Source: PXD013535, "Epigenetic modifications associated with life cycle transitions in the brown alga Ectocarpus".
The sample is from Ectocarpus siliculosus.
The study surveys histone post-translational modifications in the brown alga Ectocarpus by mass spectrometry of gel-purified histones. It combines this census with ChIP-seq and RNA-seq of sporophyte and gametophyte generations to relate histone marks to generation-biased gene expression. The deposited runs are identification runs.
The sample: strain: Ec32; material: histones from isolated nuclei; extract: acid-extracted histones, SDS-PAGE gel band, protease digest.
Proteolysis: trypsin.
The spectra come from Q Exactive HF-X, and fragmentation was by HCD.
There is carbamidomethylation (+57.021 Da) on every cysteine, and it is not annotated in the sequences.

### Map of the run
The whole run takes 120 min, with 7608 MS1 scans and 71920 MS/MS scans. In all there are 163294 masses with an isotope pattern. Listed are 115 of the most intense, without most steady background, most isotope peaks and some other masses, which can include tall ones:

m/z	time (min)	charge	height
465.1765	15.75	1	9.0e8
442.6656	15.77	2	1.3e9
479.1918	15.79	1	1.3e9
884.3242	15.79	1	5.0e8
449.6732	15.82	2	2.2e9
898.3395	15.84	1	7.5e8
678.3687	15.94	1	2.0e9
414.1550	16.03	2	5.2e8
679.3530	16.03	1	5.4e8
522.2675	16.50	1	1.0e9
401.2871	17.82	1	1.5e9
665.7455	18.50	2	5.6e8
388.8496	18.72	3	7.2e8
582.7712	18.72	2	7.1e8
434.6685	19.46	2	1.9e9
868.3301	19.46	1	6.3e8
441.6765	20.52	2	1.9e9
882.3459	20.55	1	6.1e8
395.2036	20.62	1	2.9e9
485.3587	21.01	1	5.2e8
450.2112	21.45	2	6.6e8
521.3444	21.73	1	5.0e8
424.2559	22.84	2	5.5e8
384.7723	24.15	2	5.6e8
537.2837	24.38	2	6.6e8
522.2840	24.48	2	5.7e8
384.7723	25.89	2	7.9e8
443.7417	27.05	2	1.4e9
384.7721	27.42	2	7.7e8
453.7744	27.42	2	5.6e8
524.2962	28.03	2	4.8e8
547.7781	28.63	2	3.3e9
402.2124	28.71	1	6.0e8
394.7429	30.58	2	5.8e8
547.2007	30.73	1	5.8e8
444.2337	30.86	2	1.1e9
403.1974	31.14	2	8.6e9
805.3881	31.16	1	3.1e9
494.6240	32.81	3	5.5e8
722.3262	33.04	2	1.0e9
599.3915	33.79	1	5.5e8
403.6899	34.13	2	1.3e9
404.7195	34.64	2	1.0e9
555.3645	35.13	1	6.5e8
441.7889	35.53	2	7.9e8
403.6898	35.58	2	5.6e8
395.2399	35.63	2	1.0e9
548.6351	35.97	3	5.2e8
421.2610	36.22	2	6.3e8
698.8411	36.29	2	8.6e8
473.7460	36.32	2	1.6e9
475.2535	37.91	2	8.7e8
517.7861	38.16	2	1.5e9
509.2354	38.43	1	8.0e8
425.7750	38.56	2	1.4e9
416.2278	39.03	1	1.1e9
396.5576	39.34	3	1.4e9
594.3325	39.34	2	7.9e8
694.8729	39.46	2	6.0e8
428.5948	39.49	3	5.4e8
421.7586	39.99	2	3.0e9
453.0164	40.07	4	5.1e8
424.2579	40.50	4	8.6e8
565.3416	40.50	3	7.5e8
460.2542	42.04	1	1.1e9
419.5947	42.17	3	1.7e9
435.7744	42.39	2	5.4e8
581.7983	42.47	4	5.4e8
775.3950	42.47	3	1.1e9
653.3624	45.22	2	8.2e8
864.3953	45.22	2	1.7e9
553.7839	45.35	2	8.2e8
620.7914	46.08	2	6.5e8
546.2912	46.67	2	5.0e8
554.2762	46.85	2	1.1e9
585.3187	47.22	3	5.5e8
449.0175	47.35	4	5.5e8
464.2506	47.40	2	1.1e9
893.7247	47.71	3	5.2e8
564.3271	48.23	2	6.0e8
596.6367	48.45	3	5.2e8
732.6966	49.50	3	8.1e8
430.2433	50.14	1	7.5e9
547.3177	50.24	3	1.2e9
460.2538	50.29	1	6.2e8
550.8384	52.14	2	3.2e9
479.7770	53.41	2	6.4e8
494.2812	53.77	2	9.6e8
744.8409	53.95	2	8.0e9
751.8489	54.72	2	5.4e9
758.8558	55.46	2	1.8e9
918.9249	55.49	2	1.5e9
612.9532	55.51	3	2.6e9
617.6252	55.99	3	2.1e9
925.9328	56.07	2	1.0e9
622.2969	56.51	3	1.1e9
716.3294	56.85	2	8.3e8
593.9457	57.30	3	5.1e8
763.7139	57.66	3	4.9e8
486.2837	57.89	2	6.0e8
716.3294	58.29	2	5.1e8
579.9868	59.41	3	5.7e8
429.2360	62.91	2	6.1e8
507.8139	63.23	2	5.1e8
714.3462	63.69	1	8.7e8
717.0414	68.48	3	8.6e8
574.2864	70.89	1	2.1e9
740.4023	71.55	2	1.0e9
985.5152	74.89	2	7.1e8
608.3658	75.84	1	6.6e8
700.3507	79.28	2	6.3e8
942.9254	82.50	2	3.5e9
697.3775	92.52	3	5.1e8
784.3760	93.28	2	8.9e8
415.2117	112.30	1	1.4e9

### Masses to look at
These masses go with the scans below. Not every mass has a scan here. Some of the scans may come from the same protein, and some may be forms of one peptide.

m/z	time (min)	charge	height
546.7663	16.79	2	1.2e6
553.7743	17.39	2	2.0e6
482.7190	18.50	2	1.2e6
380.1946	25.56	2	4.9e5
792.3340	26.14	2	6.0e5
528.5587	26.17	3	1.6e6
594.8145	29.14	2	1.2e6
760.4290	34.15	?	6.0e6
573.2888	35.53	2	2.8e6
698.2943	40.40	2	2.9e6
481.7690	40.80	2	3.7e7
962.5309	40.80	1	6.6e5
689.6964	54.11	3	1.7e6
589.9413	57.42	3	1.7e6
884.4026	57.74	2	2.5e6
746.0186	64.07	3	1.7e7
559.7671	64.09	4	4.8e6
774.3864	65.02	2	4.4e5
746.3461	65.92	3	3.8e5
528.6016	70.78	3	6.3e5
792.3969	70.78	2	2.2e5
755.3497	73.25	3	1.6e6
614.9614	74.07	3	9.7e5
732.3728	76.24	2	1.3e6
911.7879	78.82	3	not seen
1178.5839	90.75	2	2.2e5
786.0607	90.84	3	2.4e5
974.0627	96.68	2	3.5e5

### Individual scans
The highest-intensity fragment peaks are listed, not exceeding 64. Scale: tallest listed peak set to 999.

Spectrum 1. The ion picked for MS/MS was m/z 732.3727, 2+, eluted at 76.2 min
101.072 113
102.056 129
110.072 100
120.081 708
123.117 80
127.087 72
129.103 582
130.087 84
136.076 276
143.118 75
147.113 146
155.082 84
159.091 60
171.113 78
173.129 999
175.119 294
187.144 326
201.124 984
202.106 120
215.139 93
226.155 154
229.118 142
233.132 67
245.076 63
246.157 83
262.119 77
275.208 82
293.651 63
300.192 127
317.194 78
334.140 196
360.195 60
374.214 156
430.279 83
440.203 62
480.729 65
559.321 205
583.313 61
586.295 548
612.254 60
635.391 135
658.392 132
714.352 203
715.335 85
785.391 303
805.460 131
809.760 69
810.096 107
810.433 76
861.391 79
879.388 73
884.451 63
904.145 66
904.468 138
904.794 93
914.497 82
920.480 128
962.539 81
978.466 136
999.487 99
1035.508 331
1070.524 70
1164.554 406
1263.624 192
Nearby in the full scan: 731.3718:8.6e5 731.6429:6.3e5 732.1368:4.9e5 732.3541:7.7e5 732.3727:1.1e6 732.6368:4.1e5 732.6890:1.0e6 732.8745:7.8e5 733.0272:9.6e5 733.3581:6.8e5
Assignments: y1 = 175.119, y2 = 246.157, y3 = 317.194, y4 = 430.279, y5 = 559.321, y6 = 658.392, y7 = 805.460, y8 = 920.480, y9 = 1035.508, y10 = 1164.554, y11 = 1263.624, b2 = 201.124, b3 = 300.192, a2 = 173.129, int(VE) = 229.118, int(ED) = 245.076, E immonium = 102.056, F immonium = 120.081
Assignment: SLVEDDFVELAAR
Posterior probability: 99%
Also possible: none found
Source protein: Phosphoglycerate kinase (Esi_0070_0078, D8LS78)

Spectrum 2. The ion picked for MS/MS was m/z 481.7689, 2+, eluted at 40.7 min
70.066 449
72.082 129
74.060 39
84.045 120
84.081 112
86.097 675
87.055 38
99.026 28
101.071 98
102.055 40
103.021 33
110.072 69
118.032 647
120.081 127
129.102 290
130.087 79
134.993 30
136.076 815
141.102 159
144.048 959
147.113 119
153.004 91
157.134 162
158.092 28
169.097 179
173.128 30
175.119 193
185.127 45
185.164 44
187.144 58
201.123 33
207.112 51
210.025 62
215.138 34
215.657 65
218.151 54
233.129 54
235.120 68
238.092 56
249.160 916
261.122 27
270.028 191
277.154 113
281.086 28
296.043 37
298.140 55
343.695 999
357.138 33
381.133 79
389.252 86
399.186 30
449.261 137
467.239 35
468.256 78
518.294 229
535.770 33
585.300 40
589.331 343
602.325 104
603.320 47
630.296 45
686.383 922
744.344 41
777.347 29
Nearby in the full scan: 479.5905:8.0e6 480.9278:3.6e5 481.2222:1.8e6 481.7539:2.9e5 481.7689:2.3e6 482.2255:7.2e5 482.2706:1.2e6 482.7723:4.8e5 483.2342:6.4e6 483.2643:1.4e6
Assignments: y1 = 175.119, y3 = 389.252, y4 = 518.294, y5 = 589.331, y6 = 686.383, y6^2 = 343.695, b2 = 277.154, y1-NH3 = 158.092, a2 = 249.160, int(PA-CO) = 141.102, int(PA) = 169.097, int(TL-CO) = 187.144, int(TL) = 215.138, int(PAE) = 298.140, int(PAET) = 399.186, P immonium = 70.066, T immonium = 74.060, E-H2O immonium = 84.045, L/I immonium = 86.097, E immonium = 102.055, Y immonium = 136.076
Assignment: YIPAETLR
Posterior probability: 98%
Also possible: none found
Source protein: Light harvesting complex protein (LHCP32, D7FV33)

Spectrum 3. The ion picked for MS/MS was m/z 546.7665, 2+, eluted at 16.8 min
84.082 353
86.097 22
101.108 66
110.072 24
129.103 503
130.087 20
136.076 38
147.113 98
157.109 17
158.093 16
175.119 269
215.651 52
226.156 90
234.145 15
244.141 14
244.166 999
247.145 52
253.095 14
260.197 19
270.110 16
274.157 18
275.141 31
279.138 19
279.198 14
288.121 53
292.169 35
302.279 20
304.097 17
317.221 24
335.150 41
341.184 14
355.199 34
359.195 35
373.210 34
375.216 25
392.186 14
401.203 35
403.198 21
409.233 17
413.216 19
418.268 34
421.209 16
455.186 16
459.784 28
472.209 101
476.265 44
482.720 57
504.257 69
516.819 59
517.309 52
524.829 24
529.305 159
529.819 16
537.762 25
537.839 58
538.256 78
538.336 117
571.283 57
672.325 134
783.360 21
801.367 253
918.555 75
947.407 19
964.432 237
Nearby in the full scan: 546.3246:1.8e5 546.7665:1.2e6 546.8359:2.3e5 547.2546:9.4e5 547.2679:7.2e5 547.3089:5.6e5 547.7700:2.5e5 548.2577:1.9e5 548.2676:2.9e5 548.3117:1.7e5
Assignments: y1 = 175.119, y2 = 335.150, y3 = 472.209, y4 = 571.283, y5 = 672.325, y6 = 801.367, y7 = 964.432, y7^2 = 482.720, b2 = 292.169, b3 = 421.209, y1-H2O = 157.109, y1-NH3 = 158.093, y3-NH3 = 455.186, y6-H2O = 783.360, y6-H2O^2 = 392.186, y7-NH3 = 947.407, b2-H2O = 274.157, b2-NH3 = 275.141, b3-H2O = 403.198, a1 = 101.108, p-H2O^2 = 537.762, p-NH3^2 = 538.256, K-NH3 immonium = 84.082, H immonium = 110.072, Y immonium = 136.076
Assignment: KYETVHCR
Posterior probability: 99%
Also possible: none found
Source protein: Light harvesting complex protein (LHCP32, D7FV33)

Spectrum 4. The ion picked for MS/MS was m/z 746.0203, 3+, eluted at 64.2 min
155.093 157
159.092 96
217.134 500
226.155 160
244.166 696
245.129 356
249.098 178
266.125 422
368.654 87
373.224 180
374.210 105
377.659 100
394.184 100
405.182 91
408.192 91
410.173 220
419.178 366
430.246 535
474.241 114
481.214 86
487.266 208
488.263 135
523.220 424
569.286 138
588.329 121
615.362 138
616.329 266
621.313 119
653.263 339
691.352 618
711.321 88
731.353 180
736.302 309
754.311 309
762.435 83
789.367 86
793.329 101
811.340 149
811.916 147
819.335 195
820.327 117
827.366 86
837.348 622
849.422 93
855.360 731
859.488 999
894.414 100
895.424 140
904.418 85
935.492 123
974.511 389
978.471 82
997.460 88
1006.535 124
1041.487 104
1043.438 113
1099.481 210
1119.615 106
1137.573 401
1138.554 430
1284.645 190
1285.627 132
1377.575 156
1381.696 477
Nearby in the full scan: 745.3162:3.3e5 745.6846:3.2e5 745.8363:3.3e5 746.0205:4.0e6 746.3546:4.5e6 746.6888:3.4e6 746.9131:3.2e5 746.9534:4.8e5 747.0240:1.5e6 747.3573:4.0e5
Assignments: y2 = 244.166, y3 = 430.246, y4 = 487.266, y5 = 615.362, y6 = 762.435, y7 = 859.488, y8 = 974.511, y9 = 1137.573, y9^2 = 569.286, y10 = 1284.645, y11 = 1381.696, y11^2 = 691.352, b2 = 266.125, b3 = 394.184, b4 = 481.214, b6 = 653.263, b7 = 754.311, b7^2 = 377.659, b8 = 855.360, b10 = 1099.481, b12 = 1377.575, y2-H2O = 226.155, y18-NH3^2 = 1041.487, b2-NH3 = 249.098, b7-H2O = 736.302, b7-H2O^2 = 368.654, b8-H2O = 837.348, b8-H2O^2 = 419.178, a8 = 827.366, int(PF-CO) = 217.134, int(PF) = 245.129, int(PFK) = 373.224, int(PFY) = 408.192, int(PFYD) = 523.220, int(PFKGW) = 616.329, W immonium = 159.092
Assignment: HQQSGDTTPFYDPFKGWPK
Posterior probability: 99%
Also possible: none found
Source protein: Light harvesting complex protein (LHCP32, D7FV33)
Likely interfering peptide: NRVEEADNDLTEDLFGGGGAR/3 at m/z 745.68, with y6 = 474.241, y7 = 621.313, y9 = 849.422, y10 = 978.471, b9 = 1043.438

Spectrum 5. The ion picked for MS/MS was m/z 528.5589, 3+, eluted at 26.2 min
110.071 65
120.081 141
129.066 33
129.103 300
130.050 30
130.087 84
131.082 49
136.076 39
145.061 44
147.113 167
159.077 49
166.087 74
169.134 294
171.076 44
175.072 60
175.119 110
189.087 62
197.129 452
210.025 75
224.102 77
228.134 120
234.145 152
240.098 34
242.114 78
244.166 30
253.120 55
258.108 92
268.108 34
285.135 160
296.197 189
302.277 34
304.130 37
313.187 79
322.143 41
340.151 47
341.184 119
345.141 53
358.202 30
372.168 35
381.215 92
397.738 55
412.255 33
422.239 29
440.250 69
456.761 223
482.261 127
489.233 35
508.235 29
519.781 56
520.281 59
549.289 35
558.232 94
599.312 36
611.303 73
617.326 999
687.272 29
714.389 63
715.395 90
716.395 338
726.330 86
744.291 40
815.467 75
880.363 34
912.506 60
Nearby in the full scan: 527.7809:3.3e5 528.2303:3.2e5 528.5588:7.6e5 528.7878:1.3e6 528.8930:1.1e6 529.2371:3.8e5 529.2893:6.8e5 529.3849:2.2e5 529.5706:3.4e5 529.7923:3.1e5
Assignments: y1 = 147.113, y2 = 234.145, y3 = 381.215, y4 = 482.261, y5 = 611.303, y6 = 726.330, b2 = 285.135, b3 = 372.168, b5 = 558.232, b6 = 687.272, b7 = 744.291, y1-H2O = 129.103, y1-NH3 = 130.087, y8-NH3 = 880.363, H immonium = 110.071, F immonium = 120.081
Assignment: FHSGEEGNDETFSK
Posterior probability: 99%
Also possible: none found
Source protein: Phosphoglycerate kinase (Esi_0070_0078, D8LS78)
Likely interfering peptide: GSPVVPGSTQK/2 at m/z 528.79, with b2 = 145.061, b3 = 242.114, b4 = 341.184, b5 = 440.250, y6 = 617.326, y7 = 716.395, y8 = 815.467

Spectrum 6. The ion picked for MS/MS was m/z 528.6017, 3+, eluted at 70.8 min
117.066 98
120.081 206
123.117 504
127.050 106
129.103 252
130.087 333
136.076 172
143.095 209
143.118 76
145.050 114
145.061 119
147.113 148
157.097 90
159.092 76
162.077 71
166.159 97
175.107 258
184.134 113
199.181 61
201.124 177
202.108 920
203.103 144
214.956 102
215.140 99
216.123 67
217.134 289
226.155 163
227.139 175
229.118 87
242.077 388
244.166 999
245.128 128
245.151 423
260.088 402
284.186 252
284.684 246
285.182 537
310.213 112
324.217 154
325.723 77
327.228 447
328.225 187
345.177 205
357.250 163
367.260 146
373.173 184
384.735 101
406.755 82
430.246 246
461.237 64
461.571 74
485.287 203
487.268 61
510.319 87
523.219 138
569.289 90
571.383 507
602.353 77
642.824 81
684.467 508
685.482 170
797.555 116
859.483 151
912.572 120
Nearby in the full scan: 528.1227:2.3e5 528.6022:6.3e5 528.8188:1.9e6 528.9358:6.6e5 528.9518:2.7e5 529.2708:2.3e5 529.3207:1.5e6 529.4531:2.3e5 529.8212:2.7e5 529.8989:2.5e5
Against scan 4, this peptide measures about 652.26 Da lighter. Recurring here: scan 4's y2, y3, y4, y7 and y9^2. Shifted by that mass: scan 4's b8 to 203.103 (b2 here).
Assignments: y1 = 147.113, y2 = 244.166, y3 = 430.246, y4 = 487.268, y7 = 859.483, y9^2 = 569.289, y10^2 = 642.824, y11^3 = 461.237, b2 = 203.103, y1-H2O = 129.103, y1-NH3 = 130.087, y2-H2O = 226.155, y2-NH3 = 227.139, a2 = 175.107, int(PFYD) = 523.219, F immonium = 120.081, Y immonium = 136.076, W immonium = 159.092, y11^3 M+1 = 461.571
Assignment: TTPFYDPFKGWPK
Posterior probability: 99%
Also possible: none found
Source protein: Light harvesting complex protein (LHCP32, D7FV33)

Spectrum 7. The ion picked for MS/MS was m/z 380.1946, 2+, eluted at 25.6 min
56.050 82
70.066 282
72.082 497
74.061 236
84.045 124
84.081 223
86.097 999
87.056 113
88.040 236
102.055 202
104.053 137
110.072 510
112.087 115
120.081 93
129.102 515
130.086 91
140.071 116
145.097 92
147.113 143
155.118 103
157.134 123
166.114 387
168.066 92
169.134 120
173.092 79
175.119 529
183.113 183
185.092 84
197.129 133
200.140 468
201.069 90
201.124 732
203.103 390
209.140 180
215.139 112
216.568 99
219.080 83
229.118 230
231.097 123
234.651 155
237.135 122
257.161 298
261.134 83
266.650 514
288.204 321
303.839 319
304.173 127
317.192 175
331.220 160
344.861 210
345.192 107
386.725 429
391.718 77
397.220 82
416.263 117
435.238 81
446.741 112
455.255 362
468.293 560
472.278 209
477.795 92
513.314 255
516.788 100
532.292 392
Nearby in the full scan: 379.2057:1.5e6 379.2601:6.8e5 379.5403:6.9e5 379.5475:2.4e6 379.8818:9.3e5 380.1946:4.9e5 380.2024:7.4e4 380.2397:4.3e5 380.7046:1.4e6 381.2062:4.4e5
Assignments: y1 = 175.119, y3 = 317.192, y4 = 416.263, y5 = 513.314, y5^2 = 257.161, a2 = 219.080, P immonium = 70.066, V immonium = 72.082, D immonium = 88.040, M immonium = 104.053, R-NH3 immonium = 112.087
Assignment: MDPVAAR
Posterior probability: 55%
Also possible: none found
Source protein: Phosphoglycerate kinase (Esi_0070_0078, D8LS78), if the peptide is right

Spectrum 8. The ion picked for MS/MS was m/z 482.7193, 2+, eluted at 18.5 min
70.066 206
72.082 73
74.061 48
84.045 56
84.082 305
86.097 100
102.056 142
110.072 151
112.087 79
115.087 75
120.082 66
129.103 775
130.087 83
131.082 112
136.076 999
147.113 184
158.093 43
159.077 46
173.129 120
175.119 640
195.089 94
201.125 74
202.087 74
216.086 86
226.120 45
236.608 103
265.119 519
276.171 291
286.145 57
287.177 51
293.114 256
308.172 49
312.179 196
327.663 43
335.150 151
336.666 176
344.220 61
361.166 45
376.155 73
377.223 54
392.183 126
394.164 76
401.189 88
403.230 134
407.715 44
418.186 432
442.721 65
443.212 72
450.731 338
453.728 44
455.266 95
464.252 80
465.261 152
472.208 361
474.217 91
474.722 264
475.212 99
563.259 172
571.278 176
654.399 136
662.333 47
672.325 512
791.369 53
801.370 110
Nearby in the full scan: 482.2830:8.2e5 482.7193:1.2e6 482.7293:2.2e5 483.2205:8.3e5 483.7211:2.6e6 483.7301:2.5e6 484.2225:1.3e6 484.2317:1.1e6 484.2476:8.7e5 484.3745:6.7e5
Compared with scan 3, this peptide measures about 128.09 Da lighter. Shared peaks include that scan's y1, y2, y3, y4, y5 and y6. Shifted by that mass: scan 3's b3 to 293.114 (b2 here).
Assignments: y1 = 175.119, y2 = 335.150, y3 = 472.208, y4 = 571.278, y4^2 = 286.145, y5 = 672.325, y5^2 = 336.666, y6 = 801.370, y6^2 = 401.189, b2 = 293.114, b3 = 394.164, y1-NH3 = 158.093, y5-H2O^2 = 327.663, y6-H2O^2 = 392.183, b3-H2O = 376.155, a2 = 265.119, int(TV-CO) = 173.129, int(TV) = 201.125, V immonium = 72.082, T immonium = 74.061, E-H2O immonium = 84.045, E immonium = 102.056, H immonium = 110.072, R-NH3 immonium = 112.087, Y immonium = 136.076
Assignment: YETVHCR
Posterior probability: 99%
Also possible: none found
Source protein: Light harvesting complex protein (LHCP32, D7FV33)

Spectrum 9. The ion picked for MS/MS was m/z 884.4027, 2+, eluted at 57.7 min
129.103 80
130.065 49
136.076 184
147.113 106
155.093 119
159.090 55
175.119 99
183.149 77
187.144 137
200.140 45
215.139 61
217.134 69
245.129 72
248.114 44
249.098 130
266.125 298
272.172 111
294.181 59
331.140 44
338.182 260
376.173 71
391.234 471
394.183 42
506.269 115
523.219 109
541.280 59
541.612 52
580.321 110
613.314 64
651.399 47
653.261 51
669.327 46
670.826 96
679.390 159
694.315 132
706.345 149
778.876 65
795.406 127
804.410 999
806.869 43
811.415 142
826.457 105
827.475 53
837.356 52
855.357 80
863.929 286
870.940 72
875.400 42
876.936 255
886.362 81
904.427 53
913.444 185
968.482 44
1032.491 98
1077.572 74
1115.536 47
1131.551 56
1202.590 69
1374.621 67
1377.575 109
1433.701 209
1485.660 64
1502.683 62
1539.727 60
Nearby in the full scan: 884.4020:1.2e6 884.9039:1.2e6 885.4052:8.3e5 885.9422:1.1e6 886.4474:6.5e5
Compared with scan 4, the neutral mass is about 468.25 Da lighter. Shared peaks include scan 4's b2, b3, b6, b8 and b12. Moved by the same mass: that scan's y5 to 147.113 (y1 here), y6 to 294.181 (y2 here), y7 to 391.234 (y3 here), y9 to 669.327 (y5 here), y11 to 913.444 (y7 here).
Assignments: y1 = 147.113, y2 = 294.181, y3 = 391.234, y5 = 669.327, y7 = 913.444, y9 = 1115.536, y12 = 1374.621, y13 = 1502.683, b2 = 266.125, b3 = 394.183, b6 = 653.261, b8 = 855.357, b12 = 1377.575, y1-H2O = 129.103, y13-NH3 = 1485.660, y14-H2O^2 = 806.869, b2-H2O = 248.114, b2-NH3 = 249.098, b3-H2O = 376.173, b8-H2O = 837.356, p-H2O^2 = 875.400, int(PFYD) = 523.219, Y immonium = 136.076
Assignment: HQQSGDTTPFYDPFK
Posterior probability: 99%
Also possible: none found
Source protein: Light harvesting complex protein (LHCP32, D7FV33)

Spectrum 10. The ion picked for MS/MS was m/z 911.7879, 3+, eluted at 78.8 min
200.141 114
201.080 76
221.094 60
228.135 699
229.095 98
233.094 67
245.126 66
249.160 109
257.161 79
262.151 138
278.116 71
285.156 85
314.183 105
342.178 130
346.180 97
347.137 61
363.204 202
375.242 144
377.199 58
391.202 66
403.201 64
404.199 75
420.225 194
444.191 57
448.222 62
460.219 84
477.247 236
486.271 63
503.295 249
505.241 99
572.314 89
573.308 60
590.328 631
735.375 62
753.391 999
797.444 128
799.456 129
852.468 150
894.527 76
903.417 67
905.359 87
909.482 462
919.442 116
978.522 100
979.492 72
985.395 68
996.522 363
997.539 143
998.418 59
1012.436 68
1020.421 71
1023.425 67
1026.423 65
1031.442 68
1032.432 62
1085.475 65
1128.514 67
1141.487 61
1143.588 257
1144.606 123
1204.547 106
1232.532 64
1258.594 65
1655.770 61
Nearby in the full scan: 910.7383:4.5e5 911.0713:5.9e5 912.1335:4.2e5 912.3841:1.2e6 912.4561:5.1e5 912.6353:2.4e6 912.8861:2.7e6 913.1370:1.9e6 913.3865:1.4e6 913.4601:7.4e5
Assignments: no assignments
Assignment: unassigned

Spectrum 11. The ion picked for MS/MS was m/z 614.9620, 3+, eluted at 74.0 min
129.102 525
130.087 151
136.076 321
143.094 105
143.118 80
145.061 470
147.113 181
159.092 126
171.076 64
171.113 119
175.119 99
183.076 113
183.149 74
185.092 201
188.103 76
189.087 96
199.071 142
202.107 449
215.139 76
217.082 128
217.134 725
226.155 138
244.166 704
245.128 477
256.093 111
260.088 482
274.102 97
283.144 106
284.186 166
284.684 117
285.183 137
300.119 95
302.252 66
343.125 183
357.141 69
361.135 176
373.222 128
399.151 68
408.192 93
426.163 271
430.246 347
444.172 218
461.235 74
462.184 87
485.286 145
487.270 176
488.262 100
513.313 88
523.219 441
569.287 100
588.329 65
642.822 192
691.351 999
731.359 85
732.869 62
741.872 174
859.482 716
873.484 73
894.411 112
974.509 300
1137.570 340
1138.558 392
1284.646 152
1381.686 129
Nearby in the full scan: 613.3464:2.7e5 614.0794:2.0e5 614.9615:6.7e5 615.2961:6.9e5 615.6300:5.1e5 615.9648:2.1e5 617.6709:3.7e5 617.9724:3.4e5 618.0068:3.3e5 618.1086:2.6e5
Compared with scan 6, this peptide measures about 259.08 Da heavier. The peaks in common include scan 6's y1, y2, y3, y4, y7, y9^2 and y10^2. Shifted by that mass: scan 6's b2 to 462.184 (b5 here).
Assignments: y1 = 147.113, y2 = 244.166, y3 = 430.246, y4 = 487.270, y7 = 859.482, y8 = 974.509, y9 = 1137.570, y9^2 = 569.287, y10 = 1284.646, y10^2 = 642.822, y11 = 1381.686, y11^2 = 691.351, y12^2 = 741.872, b2 = 145.061, b3 = 260.088, b4 = 361.135, b5 = 462.184, y1-H2O = 129.102, y1-NH3 = 130.087, y2-H2O = 226.155, y12-H2O^2 = 732.869, b4-H2O = 343.125, b5-H2O = 444.172, int(DT-CO) = 189.087, int(DT-H2O) = 199.071, int(DT) = 217.082, int(PF-CO) = 217.134, int(PF) = 245.128, int(GDT-H2O) = 256.093, int(GDT) = 274.102, int(PFK) = 373.222, int(PFY) = 408.192, int(FYD) = 426.163, int(PFYD) = 523.219, Y immonium = 136.076, W immonium = 159.092
Assignment: SGDTTPFYDPFKGWPK
Posterior probability: 99%
Also possible: none found
Source protein: Light harvesting complex protein (LHCP32, D7FV33)

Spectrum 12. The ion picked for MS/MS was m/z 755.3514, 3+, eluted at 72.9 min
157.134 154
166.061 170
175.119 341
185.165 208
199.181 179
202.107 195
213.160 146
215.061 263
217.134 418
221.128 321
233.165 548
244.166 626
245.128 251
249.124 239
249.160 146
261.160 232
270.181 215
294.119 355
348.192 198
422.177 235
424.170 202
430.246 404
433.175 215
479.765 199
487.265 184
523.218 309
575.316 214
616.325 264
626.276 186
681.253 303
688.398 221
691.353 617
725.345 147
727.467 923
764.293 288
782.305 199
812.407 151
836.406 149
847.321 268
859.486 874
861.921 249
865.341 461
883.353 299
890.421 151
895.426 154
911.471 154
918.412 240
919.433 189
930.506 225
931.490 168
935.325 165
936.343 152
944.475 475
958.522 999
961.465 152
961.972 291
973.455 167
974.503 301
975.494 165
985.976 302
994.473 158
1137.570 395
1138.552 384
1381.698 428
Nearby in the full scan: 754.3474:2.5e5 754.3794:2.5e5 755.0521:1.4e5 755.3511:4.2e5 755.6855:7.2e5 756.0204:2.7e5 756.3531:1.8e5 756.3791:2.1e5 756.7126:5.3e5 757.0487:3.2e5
Relative to scan 4, the neutral mass is about 27.99 Da heavier. Recurring here: that scan's y2, y3, y4, y7, y8, y9, y11 and y11^2. Shifted by that mass: scan 4's b2 to 294.119, b3 to 422.177, b6 to 681.253, b7 to 782.305, b8 to 883.353.
Assignments: y2 = 244.166, y3 = 430.246, y4 = 487.265, y7 = 859.486, y8 = 974.503, y9 = 1137.570, y11 = 1381.698, y11^2 = 691.353, y17^2 = 985.976, b1 = 166.061, b2 = 294.119, b3 = 422.177, b6 = 681.253, b7 = 782.305, b8 = 883.353, b7-H2O = 764.293, b8-H2O = 865.341, b8-H2O^2 = 433.175, int(PFYD) = 523.218, int(PFKGW) = 616.325
Assignment: (fo)-HQQSGDTTPFYDPFKGWPK
Posterior probability: 75%
Also possible: none found
Source protein: Light harvesting complex protein (LHCP32, D7FV33), if the peptide is right

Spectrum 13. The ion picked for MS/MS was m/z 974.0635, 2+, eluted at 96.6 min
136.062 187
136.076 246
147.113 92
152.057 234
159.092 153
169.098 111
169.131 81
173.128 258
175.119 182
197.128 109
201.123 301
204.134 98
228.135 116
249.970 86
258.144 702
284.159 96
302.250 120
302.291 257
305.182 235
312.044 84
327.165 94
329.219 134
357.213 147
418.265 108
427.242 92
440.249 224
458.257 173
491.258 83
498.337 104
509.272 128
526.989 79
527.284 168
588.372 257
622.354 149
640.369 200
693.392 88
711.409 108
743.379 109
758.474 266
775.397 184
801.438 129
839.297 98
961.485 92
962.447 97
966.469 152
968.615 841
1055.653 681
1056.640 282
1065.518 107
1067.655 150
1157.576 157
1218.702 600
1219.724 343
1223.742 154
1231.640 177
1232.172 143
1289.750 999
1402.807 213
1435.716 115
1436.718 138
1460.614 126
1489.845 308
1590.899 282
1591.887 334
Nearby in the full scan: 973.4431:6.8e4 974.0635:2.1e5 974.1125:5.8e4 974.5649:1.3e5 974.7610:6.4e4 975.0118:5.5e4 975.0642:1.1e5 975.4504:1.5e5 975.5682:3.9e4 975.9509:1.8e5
Assignments: y1 = 147.113, y2 = 204.134, y3 = 305.182, y4 = 418.265, y6 = 588.372, y8 = 758.474, y10 = 968.615, y11 = 1055.653, y12 = 1218.702, y13 = 1289.750, y14 = 1402.807, y15 = 1489.845, y16 = 1590.899, b2 = 201.123, b3 = 258.144, b4 = 357.213, b5 = 458.257, b5-H2O = 440.249, b6-H2O = 527.284, b7-H2O = 640.369, b8-H2O = 711.409, b10-H2O = 961.485, a2 = 173.128, a4 = 329.219, int(GLG) = 228.135, Y immonium = 136.076
Assignment: SLGVTSIAYSPLGLGLLTGK
Posterior probability: 99%
Also possible: none found
Source protein: NADP-dependent oxidoreductase domain-containing protein (Esi_0314_0014, D8LL18)

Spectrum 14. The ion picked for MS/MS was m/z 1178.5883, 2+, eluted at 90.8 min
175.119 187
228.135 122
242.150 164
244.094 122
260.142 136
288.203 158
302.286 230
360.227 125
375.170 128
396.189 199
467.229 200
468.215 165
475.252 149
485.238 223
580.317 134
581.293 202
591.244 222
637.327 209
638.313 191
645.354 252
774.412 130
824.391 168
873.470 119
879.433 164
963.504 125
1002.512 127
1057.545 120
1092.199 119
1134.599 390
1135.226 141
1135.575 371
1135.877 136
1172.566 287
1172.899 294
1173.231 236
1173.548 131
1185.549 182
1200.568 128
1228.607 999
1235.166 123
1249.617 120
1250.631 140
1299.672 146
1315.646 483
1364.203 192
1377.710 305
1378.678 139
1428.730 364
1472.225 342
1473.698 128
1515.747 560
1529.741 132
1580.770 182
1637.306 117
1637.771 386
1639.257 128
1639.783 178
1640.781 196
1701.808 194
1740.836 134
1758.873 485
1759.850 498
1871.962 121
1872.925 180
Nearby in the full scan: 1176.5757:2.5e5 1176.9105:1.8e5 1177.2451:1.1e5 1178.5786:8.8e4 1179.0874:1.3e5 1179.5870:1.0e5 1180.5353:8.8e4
Assignments: y4 = 360.227, y5 = 475.252, y7 = 645.354, y8 = 774.412, y9 = 873.470, y10 = 1002.512, y12 = 1228.607, y13 = 1315.646, y14 = 1428.730, y15 = 1515.747, y16 = 1701.808, y17 = 1758.873, y18 = 1871.962, b2 = 244.094, b5 = 485.238, y17-H2O = 1740.836, b4-H2O = 396.189, b5-H2O = 467.229, b5-NH3 = 468.215, b6-H2O = 580.317, b6-NH3 = 581.293, b7-H2O = 637.327, b7-NH3 = 638.313, b8-NH3 = 824.391, int(NL) = 228.135, int(LGA) = 242.150
Assignment: ENLGALGWSLSPEEVEGLDAAAK
Posterior probability: 99%
Also possible: none found
Source protein: NADP-dependent oxidoreductase domain-containing protein (Esi_0314_0014, D8LL18)

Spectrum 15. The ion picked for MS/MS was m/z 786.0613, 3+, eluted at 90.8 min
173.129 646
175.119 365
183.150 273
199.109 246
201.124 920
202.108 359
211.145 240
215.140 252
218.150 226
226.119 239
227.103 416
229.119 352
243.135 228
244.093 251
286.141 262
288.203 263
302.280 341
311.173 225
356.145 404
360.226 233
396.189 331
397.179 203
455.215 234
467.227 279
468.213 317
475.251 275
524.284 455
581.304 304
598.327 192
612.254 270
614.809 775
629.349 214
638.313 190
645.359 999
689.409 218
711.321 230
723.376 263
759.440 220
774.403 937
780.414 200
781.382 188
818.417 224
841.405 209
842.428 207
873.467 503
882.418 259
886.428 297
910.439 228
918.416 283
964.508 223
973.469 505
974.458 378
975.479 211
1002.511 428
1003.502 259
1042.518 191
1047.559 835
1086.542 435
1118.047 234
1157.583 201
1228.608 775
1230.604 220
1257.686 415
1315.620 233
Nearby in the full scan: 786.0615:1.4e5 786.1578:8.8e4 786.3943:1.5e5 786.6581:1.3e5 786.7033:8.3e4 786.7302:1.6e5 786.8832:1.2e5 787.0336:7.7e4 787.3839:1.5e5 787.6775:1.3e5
Same neutral mass as scan 14, in a different charge state and at about the same time. The peaks in common include that scan's y4, y5, y7, y8, y9, y10, y12 and y13.
Assignments: y2 = 218.150, y4 = 360.226, y5 = 475.251, y7 = 645.359, y8 = 774.403, y9 = 873.467, y10 = 1002.511, y12 = 1228.608, y12^2 = 614.809, y13 = 1315.620, b2 = 244.093, b6 = 598.327, y2-NH3 = 201.124, y16-H2O^2 = 842.428, b4-H2O = 396.189, b4-NH3 = 397.179, b5-H2O = 467.227, b5-NH3 = 468.213, b6-NH3 = 581.304, b7-NH3 = 638.313, b9-H2O = 910.439, int(PE-CO) = 199.109, int(PE) = 227.103, int(EV) = 229.119, int(VEG) = 286.141, int(PEE) = 356.145, int(PEEV) = 455.215
Assignment: ENLGALGWSLSPEEVEGLDAAAK
Posterior probability: 99%
Also possible: none found
Source protein: NADP-dependent oxidoreductase domain-containing protein (Esi_0314_0014, D8LL18)

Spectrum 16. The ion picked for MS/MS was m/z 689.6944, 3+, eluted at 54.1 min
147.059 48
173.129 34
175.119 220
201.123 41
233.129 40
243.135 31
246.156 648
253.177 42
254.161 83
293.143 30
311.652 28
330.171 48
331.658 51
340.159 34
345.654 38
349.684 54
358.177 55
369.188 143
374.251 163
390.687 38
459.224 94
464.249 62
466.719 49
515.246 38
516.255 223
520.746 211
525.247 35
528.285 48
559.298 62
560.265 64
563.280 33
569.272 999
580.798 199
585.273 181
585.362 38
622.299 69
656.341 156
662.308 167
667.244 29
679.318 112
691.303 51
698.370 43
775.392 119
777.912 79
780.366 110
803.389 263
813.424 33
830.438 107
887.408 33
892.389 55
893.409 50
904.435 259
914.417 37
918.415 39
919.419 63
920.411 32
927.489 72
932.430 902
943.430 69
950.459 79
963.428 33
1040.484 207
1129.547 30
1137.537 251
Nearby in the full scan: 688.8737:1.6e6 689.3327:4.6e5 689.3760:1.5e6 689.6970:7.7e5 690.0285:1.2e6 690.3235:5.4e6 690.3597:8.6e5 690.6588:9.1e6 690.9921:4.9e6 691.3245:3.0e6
Assignments: y1 = 175.119, y5 = 563.280, y8 = 830.438, y9 = 927.489, y9^2 = 464.249, y11 = 1129.547, y15^2 = 777.912, y16^2 = 813.424
Assignment: VDLNAPLSKDSPPAVTDATR
Posterior probability: 90%
Also possible: none found
Source protein: Phosphoglycerate kinase (Esi_0070_0078, D8LS78)

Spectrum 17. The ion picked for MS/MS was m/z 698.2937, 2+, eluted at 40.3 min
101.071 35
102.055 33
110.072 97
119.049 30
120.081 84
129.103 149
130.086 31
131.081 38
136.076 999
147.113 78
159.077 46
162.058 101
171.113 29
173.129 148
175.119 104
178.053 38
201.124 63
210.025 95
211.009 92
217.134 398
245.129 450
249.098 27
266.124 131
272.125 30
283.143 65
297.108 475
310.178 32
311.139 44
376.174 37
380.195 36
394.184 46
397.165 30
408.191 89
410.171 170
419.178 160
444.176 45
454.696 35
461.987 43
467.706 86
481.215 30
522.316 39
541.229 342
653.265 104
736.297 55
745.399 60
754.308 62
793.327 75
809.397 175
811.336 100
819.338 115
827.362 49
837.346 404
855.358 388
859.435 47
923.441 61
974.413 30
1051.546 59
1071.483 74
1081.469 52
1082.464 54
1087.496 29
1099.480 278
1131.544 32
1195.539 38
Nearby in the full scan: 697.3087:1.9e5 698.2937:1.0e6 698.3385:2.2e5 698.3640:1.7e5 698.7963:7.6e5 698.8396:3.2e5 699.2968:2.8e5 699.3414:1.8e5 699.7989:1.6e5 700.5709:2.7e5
Compared with scan 9, the neutral mass is about 372.22 Da lighter. Shared peaks include that scan's b2, b3, b6 and b8. Moved by the same mass: scan 9's y5 to 297.108 (y2 here), y7 to 541.229 (y4 here).
Assignments: y2 = 297.108, y3 = 444.176, y4 = 541.229, b2 = 266.124, b3 = 394.184, b4 = 481.215, b6 = 653.265, b7 = 754.308, b8 = 855.358, b10 = 1099.480, b2-NH3 = 249.098, b3-H2O = 376.174, b7-H2O = 736.297, b8-H2O = 837.346, b8-H2O^2 = 419.178, b9-H2O^2 = 467.706, b10-H2O = 1081.469, a8 = 827.362, a10 = 1071.483, int(PF-CO) = 217.134, int(PF) = 245.129, int(FY-CO) = 283.143, int(FY) = 311.139, int(PFY) = 408.191, Q immonium = 101.071, H immonium = 110.072, F immonium = 120.081, Y immonium = 136.076, b10-H2O M+1 = 1082.464
Assignment: HQQSGDTTPFYD
Posterior probability: 99%
Also possible: none found
Source protein: Light harvesting complex protein (LHCP32, D7FV33)

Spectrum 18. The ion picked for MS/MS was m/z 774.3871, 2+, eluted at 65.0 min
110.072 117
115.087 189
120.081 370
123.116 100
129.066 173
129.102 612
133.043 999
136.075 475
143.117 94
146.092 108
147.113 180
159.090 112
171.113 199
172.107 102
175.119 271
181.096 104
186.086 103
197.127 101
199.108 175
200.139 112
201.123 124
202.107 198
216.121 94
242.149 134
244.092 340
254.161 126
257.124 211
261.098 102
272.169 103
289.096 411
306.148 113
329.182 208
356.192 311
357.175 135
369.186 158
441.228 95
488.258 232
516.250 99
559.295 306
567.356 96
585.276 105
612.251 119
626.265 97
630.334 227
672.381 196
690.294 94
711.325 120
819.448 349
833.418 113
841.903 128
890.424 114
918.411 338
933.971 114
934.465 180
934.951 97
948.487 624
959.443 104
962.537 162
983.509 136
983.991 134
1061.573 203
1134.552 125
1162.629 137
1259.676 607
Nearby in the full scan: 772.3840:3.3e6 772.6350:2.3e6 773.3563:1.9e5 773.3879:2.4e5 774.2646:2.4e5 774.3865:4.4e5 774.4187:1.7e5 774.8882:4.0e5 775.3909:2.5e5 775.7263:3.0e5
Assignments: y1 = 175.119, y5 = 488.258, y6 = 559.295, y7 = 672.381, y8 = 819.448, y9 = 948.487, y10 = 1061.573, y11 = 1162.629, y12 = 1259.676, b2 = 129.066, b3 = 289.096, a3 = 261.098, int(LAG) = 242.149, int(AGQ) = 257.124, F immonium = 120.081, C(cam) immonium = 133.043
Assignment: GACPTIEFLAGQGAR
Posterior probability: 99%
Also possible: none found
Source protein: Phosphoglycerate kinase (Esi_0070_0078, D8LS78)

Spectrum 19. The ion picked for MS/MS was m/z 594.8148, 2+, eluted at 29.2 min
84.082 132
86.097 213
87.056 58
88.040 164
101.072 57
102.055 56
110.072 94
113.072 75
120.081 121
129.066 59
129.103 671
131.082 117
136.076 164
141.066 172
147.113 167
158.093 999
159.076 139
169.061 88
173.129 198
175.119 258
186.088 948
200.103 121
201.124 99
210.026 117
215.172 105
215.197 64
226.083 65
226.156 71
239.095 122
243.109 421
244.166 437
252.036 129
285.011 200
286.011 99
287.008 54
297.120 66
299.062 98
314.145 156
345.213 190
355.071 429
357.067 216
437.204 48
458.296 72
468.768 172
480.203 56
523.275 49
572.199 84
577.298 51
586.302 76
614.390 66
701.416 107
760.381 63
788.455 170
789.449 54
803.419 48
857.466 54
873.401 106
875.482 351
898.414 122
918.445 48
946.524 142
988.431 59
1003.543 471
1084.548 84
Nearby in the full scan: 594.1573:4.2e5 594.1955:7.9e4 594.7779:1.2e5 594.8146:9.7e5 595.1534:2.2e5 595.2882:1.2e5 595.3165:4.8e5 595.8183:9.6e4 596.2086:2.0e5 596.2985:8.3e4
Assignments: y1 = 147.113, y2 = 244.166, y3 = 345.213, y4 = 458.296, y6 = 614.390, y7 = 701.416, y8 = 788.455, y9 = 875.482, y10 = 946.524, y11 = 1003.543, b2 = 186.088, b3 = 243.109, b4 = 314.145, y1-H2O = 129.103, y2-H2O = 226.156, y9-H2O = 857.466, b2-NH3 = 169.061, b3-NH3 = 226.083, b4-NH3 = 297.120, a1 = 87.056, a2 = 158.093, p-NH3^2 = 586.302, int(AG-CO) = 101.072, int(AG) = 129.066, int(AS-CO) = 131.082, int(AS-H2O) = 141.066, int(AS) = 159.076, int(AGA) = 200.103, K-NH3 immonium = 84.082, L/I immonium = 86.097
Assignment: NAGASSSGVLTPK
Posterior probability: 99%
Also possible: none found
Source protein: NADP-dependent oxidoreductase domain-containing protein (Esi_0314_0014, D8LL18)

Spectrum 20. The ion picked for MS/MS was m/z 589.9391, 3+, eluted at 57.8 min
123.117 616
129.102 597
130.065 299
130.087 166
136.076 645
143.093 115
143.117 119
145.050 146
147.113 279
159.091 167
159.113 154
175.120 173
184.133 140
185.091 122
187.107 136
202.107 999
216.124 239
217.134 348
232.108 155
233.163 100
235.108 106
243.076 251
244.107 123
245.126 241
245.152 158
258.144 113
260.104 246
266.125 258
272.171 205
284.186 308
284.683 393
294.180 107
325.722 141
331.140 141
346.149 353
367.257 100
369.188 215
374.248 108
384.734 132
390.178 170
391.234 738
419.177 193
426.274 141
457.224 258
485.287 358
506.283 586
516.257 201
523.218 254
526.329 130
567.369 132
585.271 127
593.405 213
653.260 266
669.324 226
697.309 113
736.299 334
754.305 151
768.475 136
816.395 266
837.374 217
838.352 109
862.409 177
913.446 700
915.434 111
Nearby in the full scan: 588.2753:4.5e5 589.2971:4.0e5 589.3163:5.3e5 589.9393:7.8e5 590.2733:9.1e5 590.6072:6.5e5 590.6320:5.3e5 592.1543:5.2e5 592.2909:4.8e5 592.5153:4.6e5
Same neutral mass as scan 9, at another charge and at about the same time. The peaks in common include that scan's b2, b6, y1, y2, y3, y5 and y7.
Assignments: y1 = 147.113, y2 = 294.180, y3 = 391.234, y5 = 669.324, y6 = 816.395, y7 = 913.446, y7^2 = 457.224, b2 = 266.125, b6 = 653.260, b7 = 754.305, y1-H2O = 129.102, y1-NH3 = 130.087, b4-H2O^2 = 232.108, b7-H2O = 736.299, b8-H2O^2 = 419.177, int(PFYD) = 523.218, Y immonium = 136.076
Assignment: HQQSGDTTPFYDPFK
Posterior probability: 99%
Also possible: none found
Source protein: Light harvesting complex protein (LHCP32, D7FV33)

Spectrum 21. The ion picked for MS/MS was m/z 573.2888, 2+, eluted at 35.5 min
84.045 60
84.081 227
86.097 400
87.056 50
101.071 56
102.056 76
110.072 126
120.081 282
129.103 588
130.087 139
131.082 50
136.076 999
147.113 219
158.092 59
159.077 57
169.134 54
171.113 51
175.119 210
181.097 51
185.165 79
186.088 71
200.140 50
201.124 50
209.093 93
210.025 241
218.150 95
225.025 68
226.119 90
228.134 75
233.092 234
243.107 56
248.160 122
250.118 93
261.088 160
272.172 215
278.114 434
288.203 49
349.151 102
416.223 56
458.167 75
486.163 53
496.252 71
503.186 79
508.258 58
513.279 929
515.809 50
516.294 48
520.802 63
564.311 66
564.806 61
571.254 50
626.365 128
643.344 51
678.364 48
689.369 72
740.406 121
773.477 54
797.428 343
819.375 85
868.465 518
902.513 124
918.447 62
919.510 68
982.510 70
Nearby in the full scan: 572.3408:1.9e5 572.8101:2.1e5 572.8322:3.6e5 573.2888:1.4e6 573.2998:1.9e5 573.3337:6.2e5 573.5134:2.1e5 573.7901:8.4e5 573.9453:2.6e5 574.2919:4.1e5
Assignments: y1 = 175.119, y2 = 272.172, y4 = 416.223, y5 = 513.279, y6 = 626.365, y7 = 740.406, y8 = 797.428, y9 = 868.465, y10 = 982.510, b2 = 278.114, b3 = 349.151, y1-NH3 = 158.092, y5-NH3 = 496.252, b2-NH3 = 261.088, b5-NH3 = 503.186, a2 = 250.118, int(NA) = 186.088, int(NI-CO) = 200.140, int(NI) = 228.134, int(NAG) = 243.107, L/I immonium = 86.097, N immonium = 87.056, Y immonium = 136.076
Assignment: YNAGNIPSGPR
Posterior probability: 99%
Also possible: none found
Source protein: NADP-dependent oxidoreductase domain-containing protein (Esi_0314_0014, D8LL18)

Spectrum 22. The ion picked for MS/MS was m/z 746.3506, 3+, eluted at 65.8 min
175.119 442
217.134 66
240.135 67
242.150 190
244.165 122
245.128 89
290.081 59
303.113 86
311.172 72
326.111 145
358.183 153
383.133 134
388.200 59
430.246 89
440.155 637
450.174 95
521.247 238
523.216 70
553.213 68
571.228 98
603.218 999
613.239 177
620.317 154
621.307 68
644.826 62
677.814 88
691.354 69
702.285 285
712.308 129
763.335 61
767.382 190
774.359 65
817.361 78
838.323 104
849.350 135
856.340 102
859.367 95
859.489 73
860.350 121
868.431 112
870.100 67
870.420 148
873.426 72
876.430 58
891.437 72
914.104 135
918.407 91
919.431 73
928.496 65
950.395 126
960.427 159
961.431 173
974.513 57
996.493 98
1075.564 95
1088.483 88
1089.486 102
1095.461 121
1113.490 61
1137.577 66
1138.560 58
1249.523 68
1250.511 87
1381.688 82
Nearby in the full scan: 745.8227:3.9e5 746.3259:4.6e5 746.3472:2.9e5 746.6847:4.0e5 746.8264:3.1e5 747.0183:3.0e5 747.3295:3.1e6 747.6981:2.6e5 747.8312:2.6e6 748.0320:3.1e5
Assignments: y2 = 244.165, y3 = 430.246, y7 = 859.489, y8 = 974.513, y9 = 1137.577, y11 = 1381.688, y11^2 = 691.354, b8 = 856.340, b8-H2O = 838.323
Assignment: HQ(deam)QSGDTTPFYDPFKGWPK
Posterior probability: 45%
Also possible: HQQ(deam)SGDTTPFYDPFKGWPK - 15%
Source protein: Light harvesting complex protein (LHCP32, D7FV33), if the peptide is right

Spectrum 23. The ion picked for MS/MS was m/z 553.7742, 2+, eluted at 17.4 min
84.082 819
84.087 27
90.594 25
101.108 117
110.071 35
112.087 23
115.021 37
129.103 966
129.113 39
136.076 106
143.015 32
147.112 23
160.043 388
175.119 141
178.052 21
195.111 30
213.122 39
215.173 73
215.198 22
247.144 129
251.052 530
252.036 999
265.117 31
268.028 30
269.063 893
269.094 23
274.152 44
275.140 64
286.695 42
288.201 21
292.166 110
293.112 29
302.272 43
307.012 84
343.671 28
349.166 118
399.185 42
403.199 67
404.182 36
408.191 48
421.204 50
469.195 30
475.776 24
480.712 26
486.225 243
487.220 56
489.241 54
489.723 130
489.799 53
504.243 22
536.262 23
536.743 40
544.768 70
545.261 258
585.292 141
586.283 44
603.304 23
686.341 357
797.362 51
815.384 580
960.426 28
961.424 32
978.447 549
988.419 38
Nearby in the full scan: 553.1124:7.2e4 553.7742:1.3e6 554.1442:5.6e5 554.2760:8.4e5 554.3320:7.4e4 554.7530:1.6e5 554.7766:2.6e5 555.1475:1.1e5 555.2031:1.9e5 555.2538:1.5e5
Against scan 3, the neutral mass is about 14.02 Da heavier. The peaks in common include scan 3's b2 and b3. Shifted by that mass: scan 3's y2 to 349.166, y3 to 486.225, y4 to 585.292, y5 to 686.341, y6 to 815.384.
Assignments: y2 = 349.166, y3 = 486.225, y4 = 585.292, y5 = 686.341, y5^2 = 343.671, y6 = 815.384, y6^2 = 408.191, y7 = 978.447, y7^2 = 489.723, b2 = 292.166, b3 = 421.204, y3-NH3 = 469.195, y7-NH3 = 961.424, b2-H2O = 274.152, b2-NH3 = 275.140, b3-H2O = 403.199, b3-NH3 = 404.182, b4-H2O = 504.243, a1 = 101.108, p-H2O^2 = 544.768, p-NH3^2 = 545.261, K-NH3 immonium = 84.082, H immonium = 110.071, Y immonium = 136.076
Assignment: KYETVHCR(me)
Posterior probability: 99%
Also possible: none found
Source protein: Light harvesting complex protein (LHCP32, D7FV33)

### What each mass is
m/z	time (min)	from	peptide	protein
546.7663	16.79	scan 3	KYETVHCR	LHCP32
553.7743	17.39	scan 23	KYETVHCR(me)	LHCP32
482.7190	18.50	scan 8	YETVHCR	LHCP32
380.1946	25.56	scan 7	MDPVAAR (uncertain)	Phosphoglycerate kinase (D8LS78), if the peptide is right
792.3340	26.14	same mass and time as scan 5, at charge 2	FHSGEEGNDETFSK	Phosphoglycerate kinase (D8LS78)
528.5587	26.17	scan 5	FHSGEEGNDETFSK	Phosphoglycerate kinase (D8LS78)
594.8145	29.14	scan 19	NAGASSSGVLTPK	NADP-dependent oxidoreductase domain-containing protein (D8LL18)
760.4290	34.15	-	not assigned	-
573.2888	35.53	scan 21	YNAGNIPSGPR	NADP-dependent oxidoreductase domain-containing protein (D8LL18)
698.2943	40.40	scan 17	HQQSGDTTPFYD	LHCP32
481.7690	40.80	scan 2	YIPAETLR	LHCP32
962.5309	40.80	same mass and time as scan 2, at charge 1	YIPAETLR	LHCP32
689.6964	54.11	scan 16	VDLNAPLSKDSPPAVTDATR	Phosphoglycerate kinase (D8LS78)
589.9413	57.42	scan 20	HQQSGDTTPFYDPFK	LHCP32
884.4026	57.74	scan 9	HQQSGDTTPFYDPFK	LHCP32
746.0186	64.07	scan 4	HQQSGDTTPFYDPFKGWPK	LHCP32
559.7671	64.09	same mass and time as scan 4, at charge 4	HQQSGDTTPFYDPFKGWPK	LHCP32
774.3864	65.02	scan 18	GACPTIEFLAGQGAR	Phosphoglycerate kinase (D8LS78)
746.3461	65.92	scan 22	HQ(deam)QSGDTTPFYDPFKGWPK (only a guess)	LHCP32, if the peptide is right
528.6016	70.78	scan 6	TTPFYDPFKGWPK	LHCP32
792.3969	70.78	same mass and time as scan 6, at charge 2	TTPFYDPFKGWPK	LHCP32
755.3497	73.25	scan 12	(fo)-HQQSGDTTPFYDPFKGWPK (uncertain)	LHCP32, if the peptide is right
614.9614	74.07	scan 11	SGDTTPFYDPFKGWPK	LHCP32
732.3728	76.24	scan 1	SLVEDDFVELAAR	Phosphoglycerate kinase (D8LS78)
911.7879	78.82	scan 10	not assigned	-
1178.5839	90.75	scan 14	ENLGALGWSLSPEEVEGLDAAAK	NADP-dependent oxidoreductase domain-containing protein (D8LL18)
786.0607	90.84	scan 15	ENLGALGWSLSPEEVEGLDAAAK	NADP-dependent oxidoreductase domain-containing protein (D8LL18)
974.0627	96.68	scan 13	SLGVTSIAYSPLGLGLLTGK	NADP-dependent oxidoreductase domain-containing protein (D8LL18)

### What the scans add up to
- Scans 1, 5, 16 and 18: 4 peptides of Phosphoglycerate kinase (Esi_0070_0078, D8LS78). These scans cover residues 29-48, 51-65, 131-144 and 249-261 of its 414 residues. Scan 7 may belong here too.
- Scans 2, 3, 4, 6, 8, 9, 11, 17, 20 and 23: 8 peptides of Light harvesting complex protein (LHCP32, D7FV33). These scans cover residues 75-90 and 147-165 of its 208 residues. Scans 12 and 22 may belong here too.
- Scans 13, 14, 15, 19 and 21: 4 peptides of NADP-dependent oxidoreductase domain-containing protein (Esi_0314_0014, D8LL18). These scans cover residues 15-27, 231-261 and 317-339 of its 353 residues.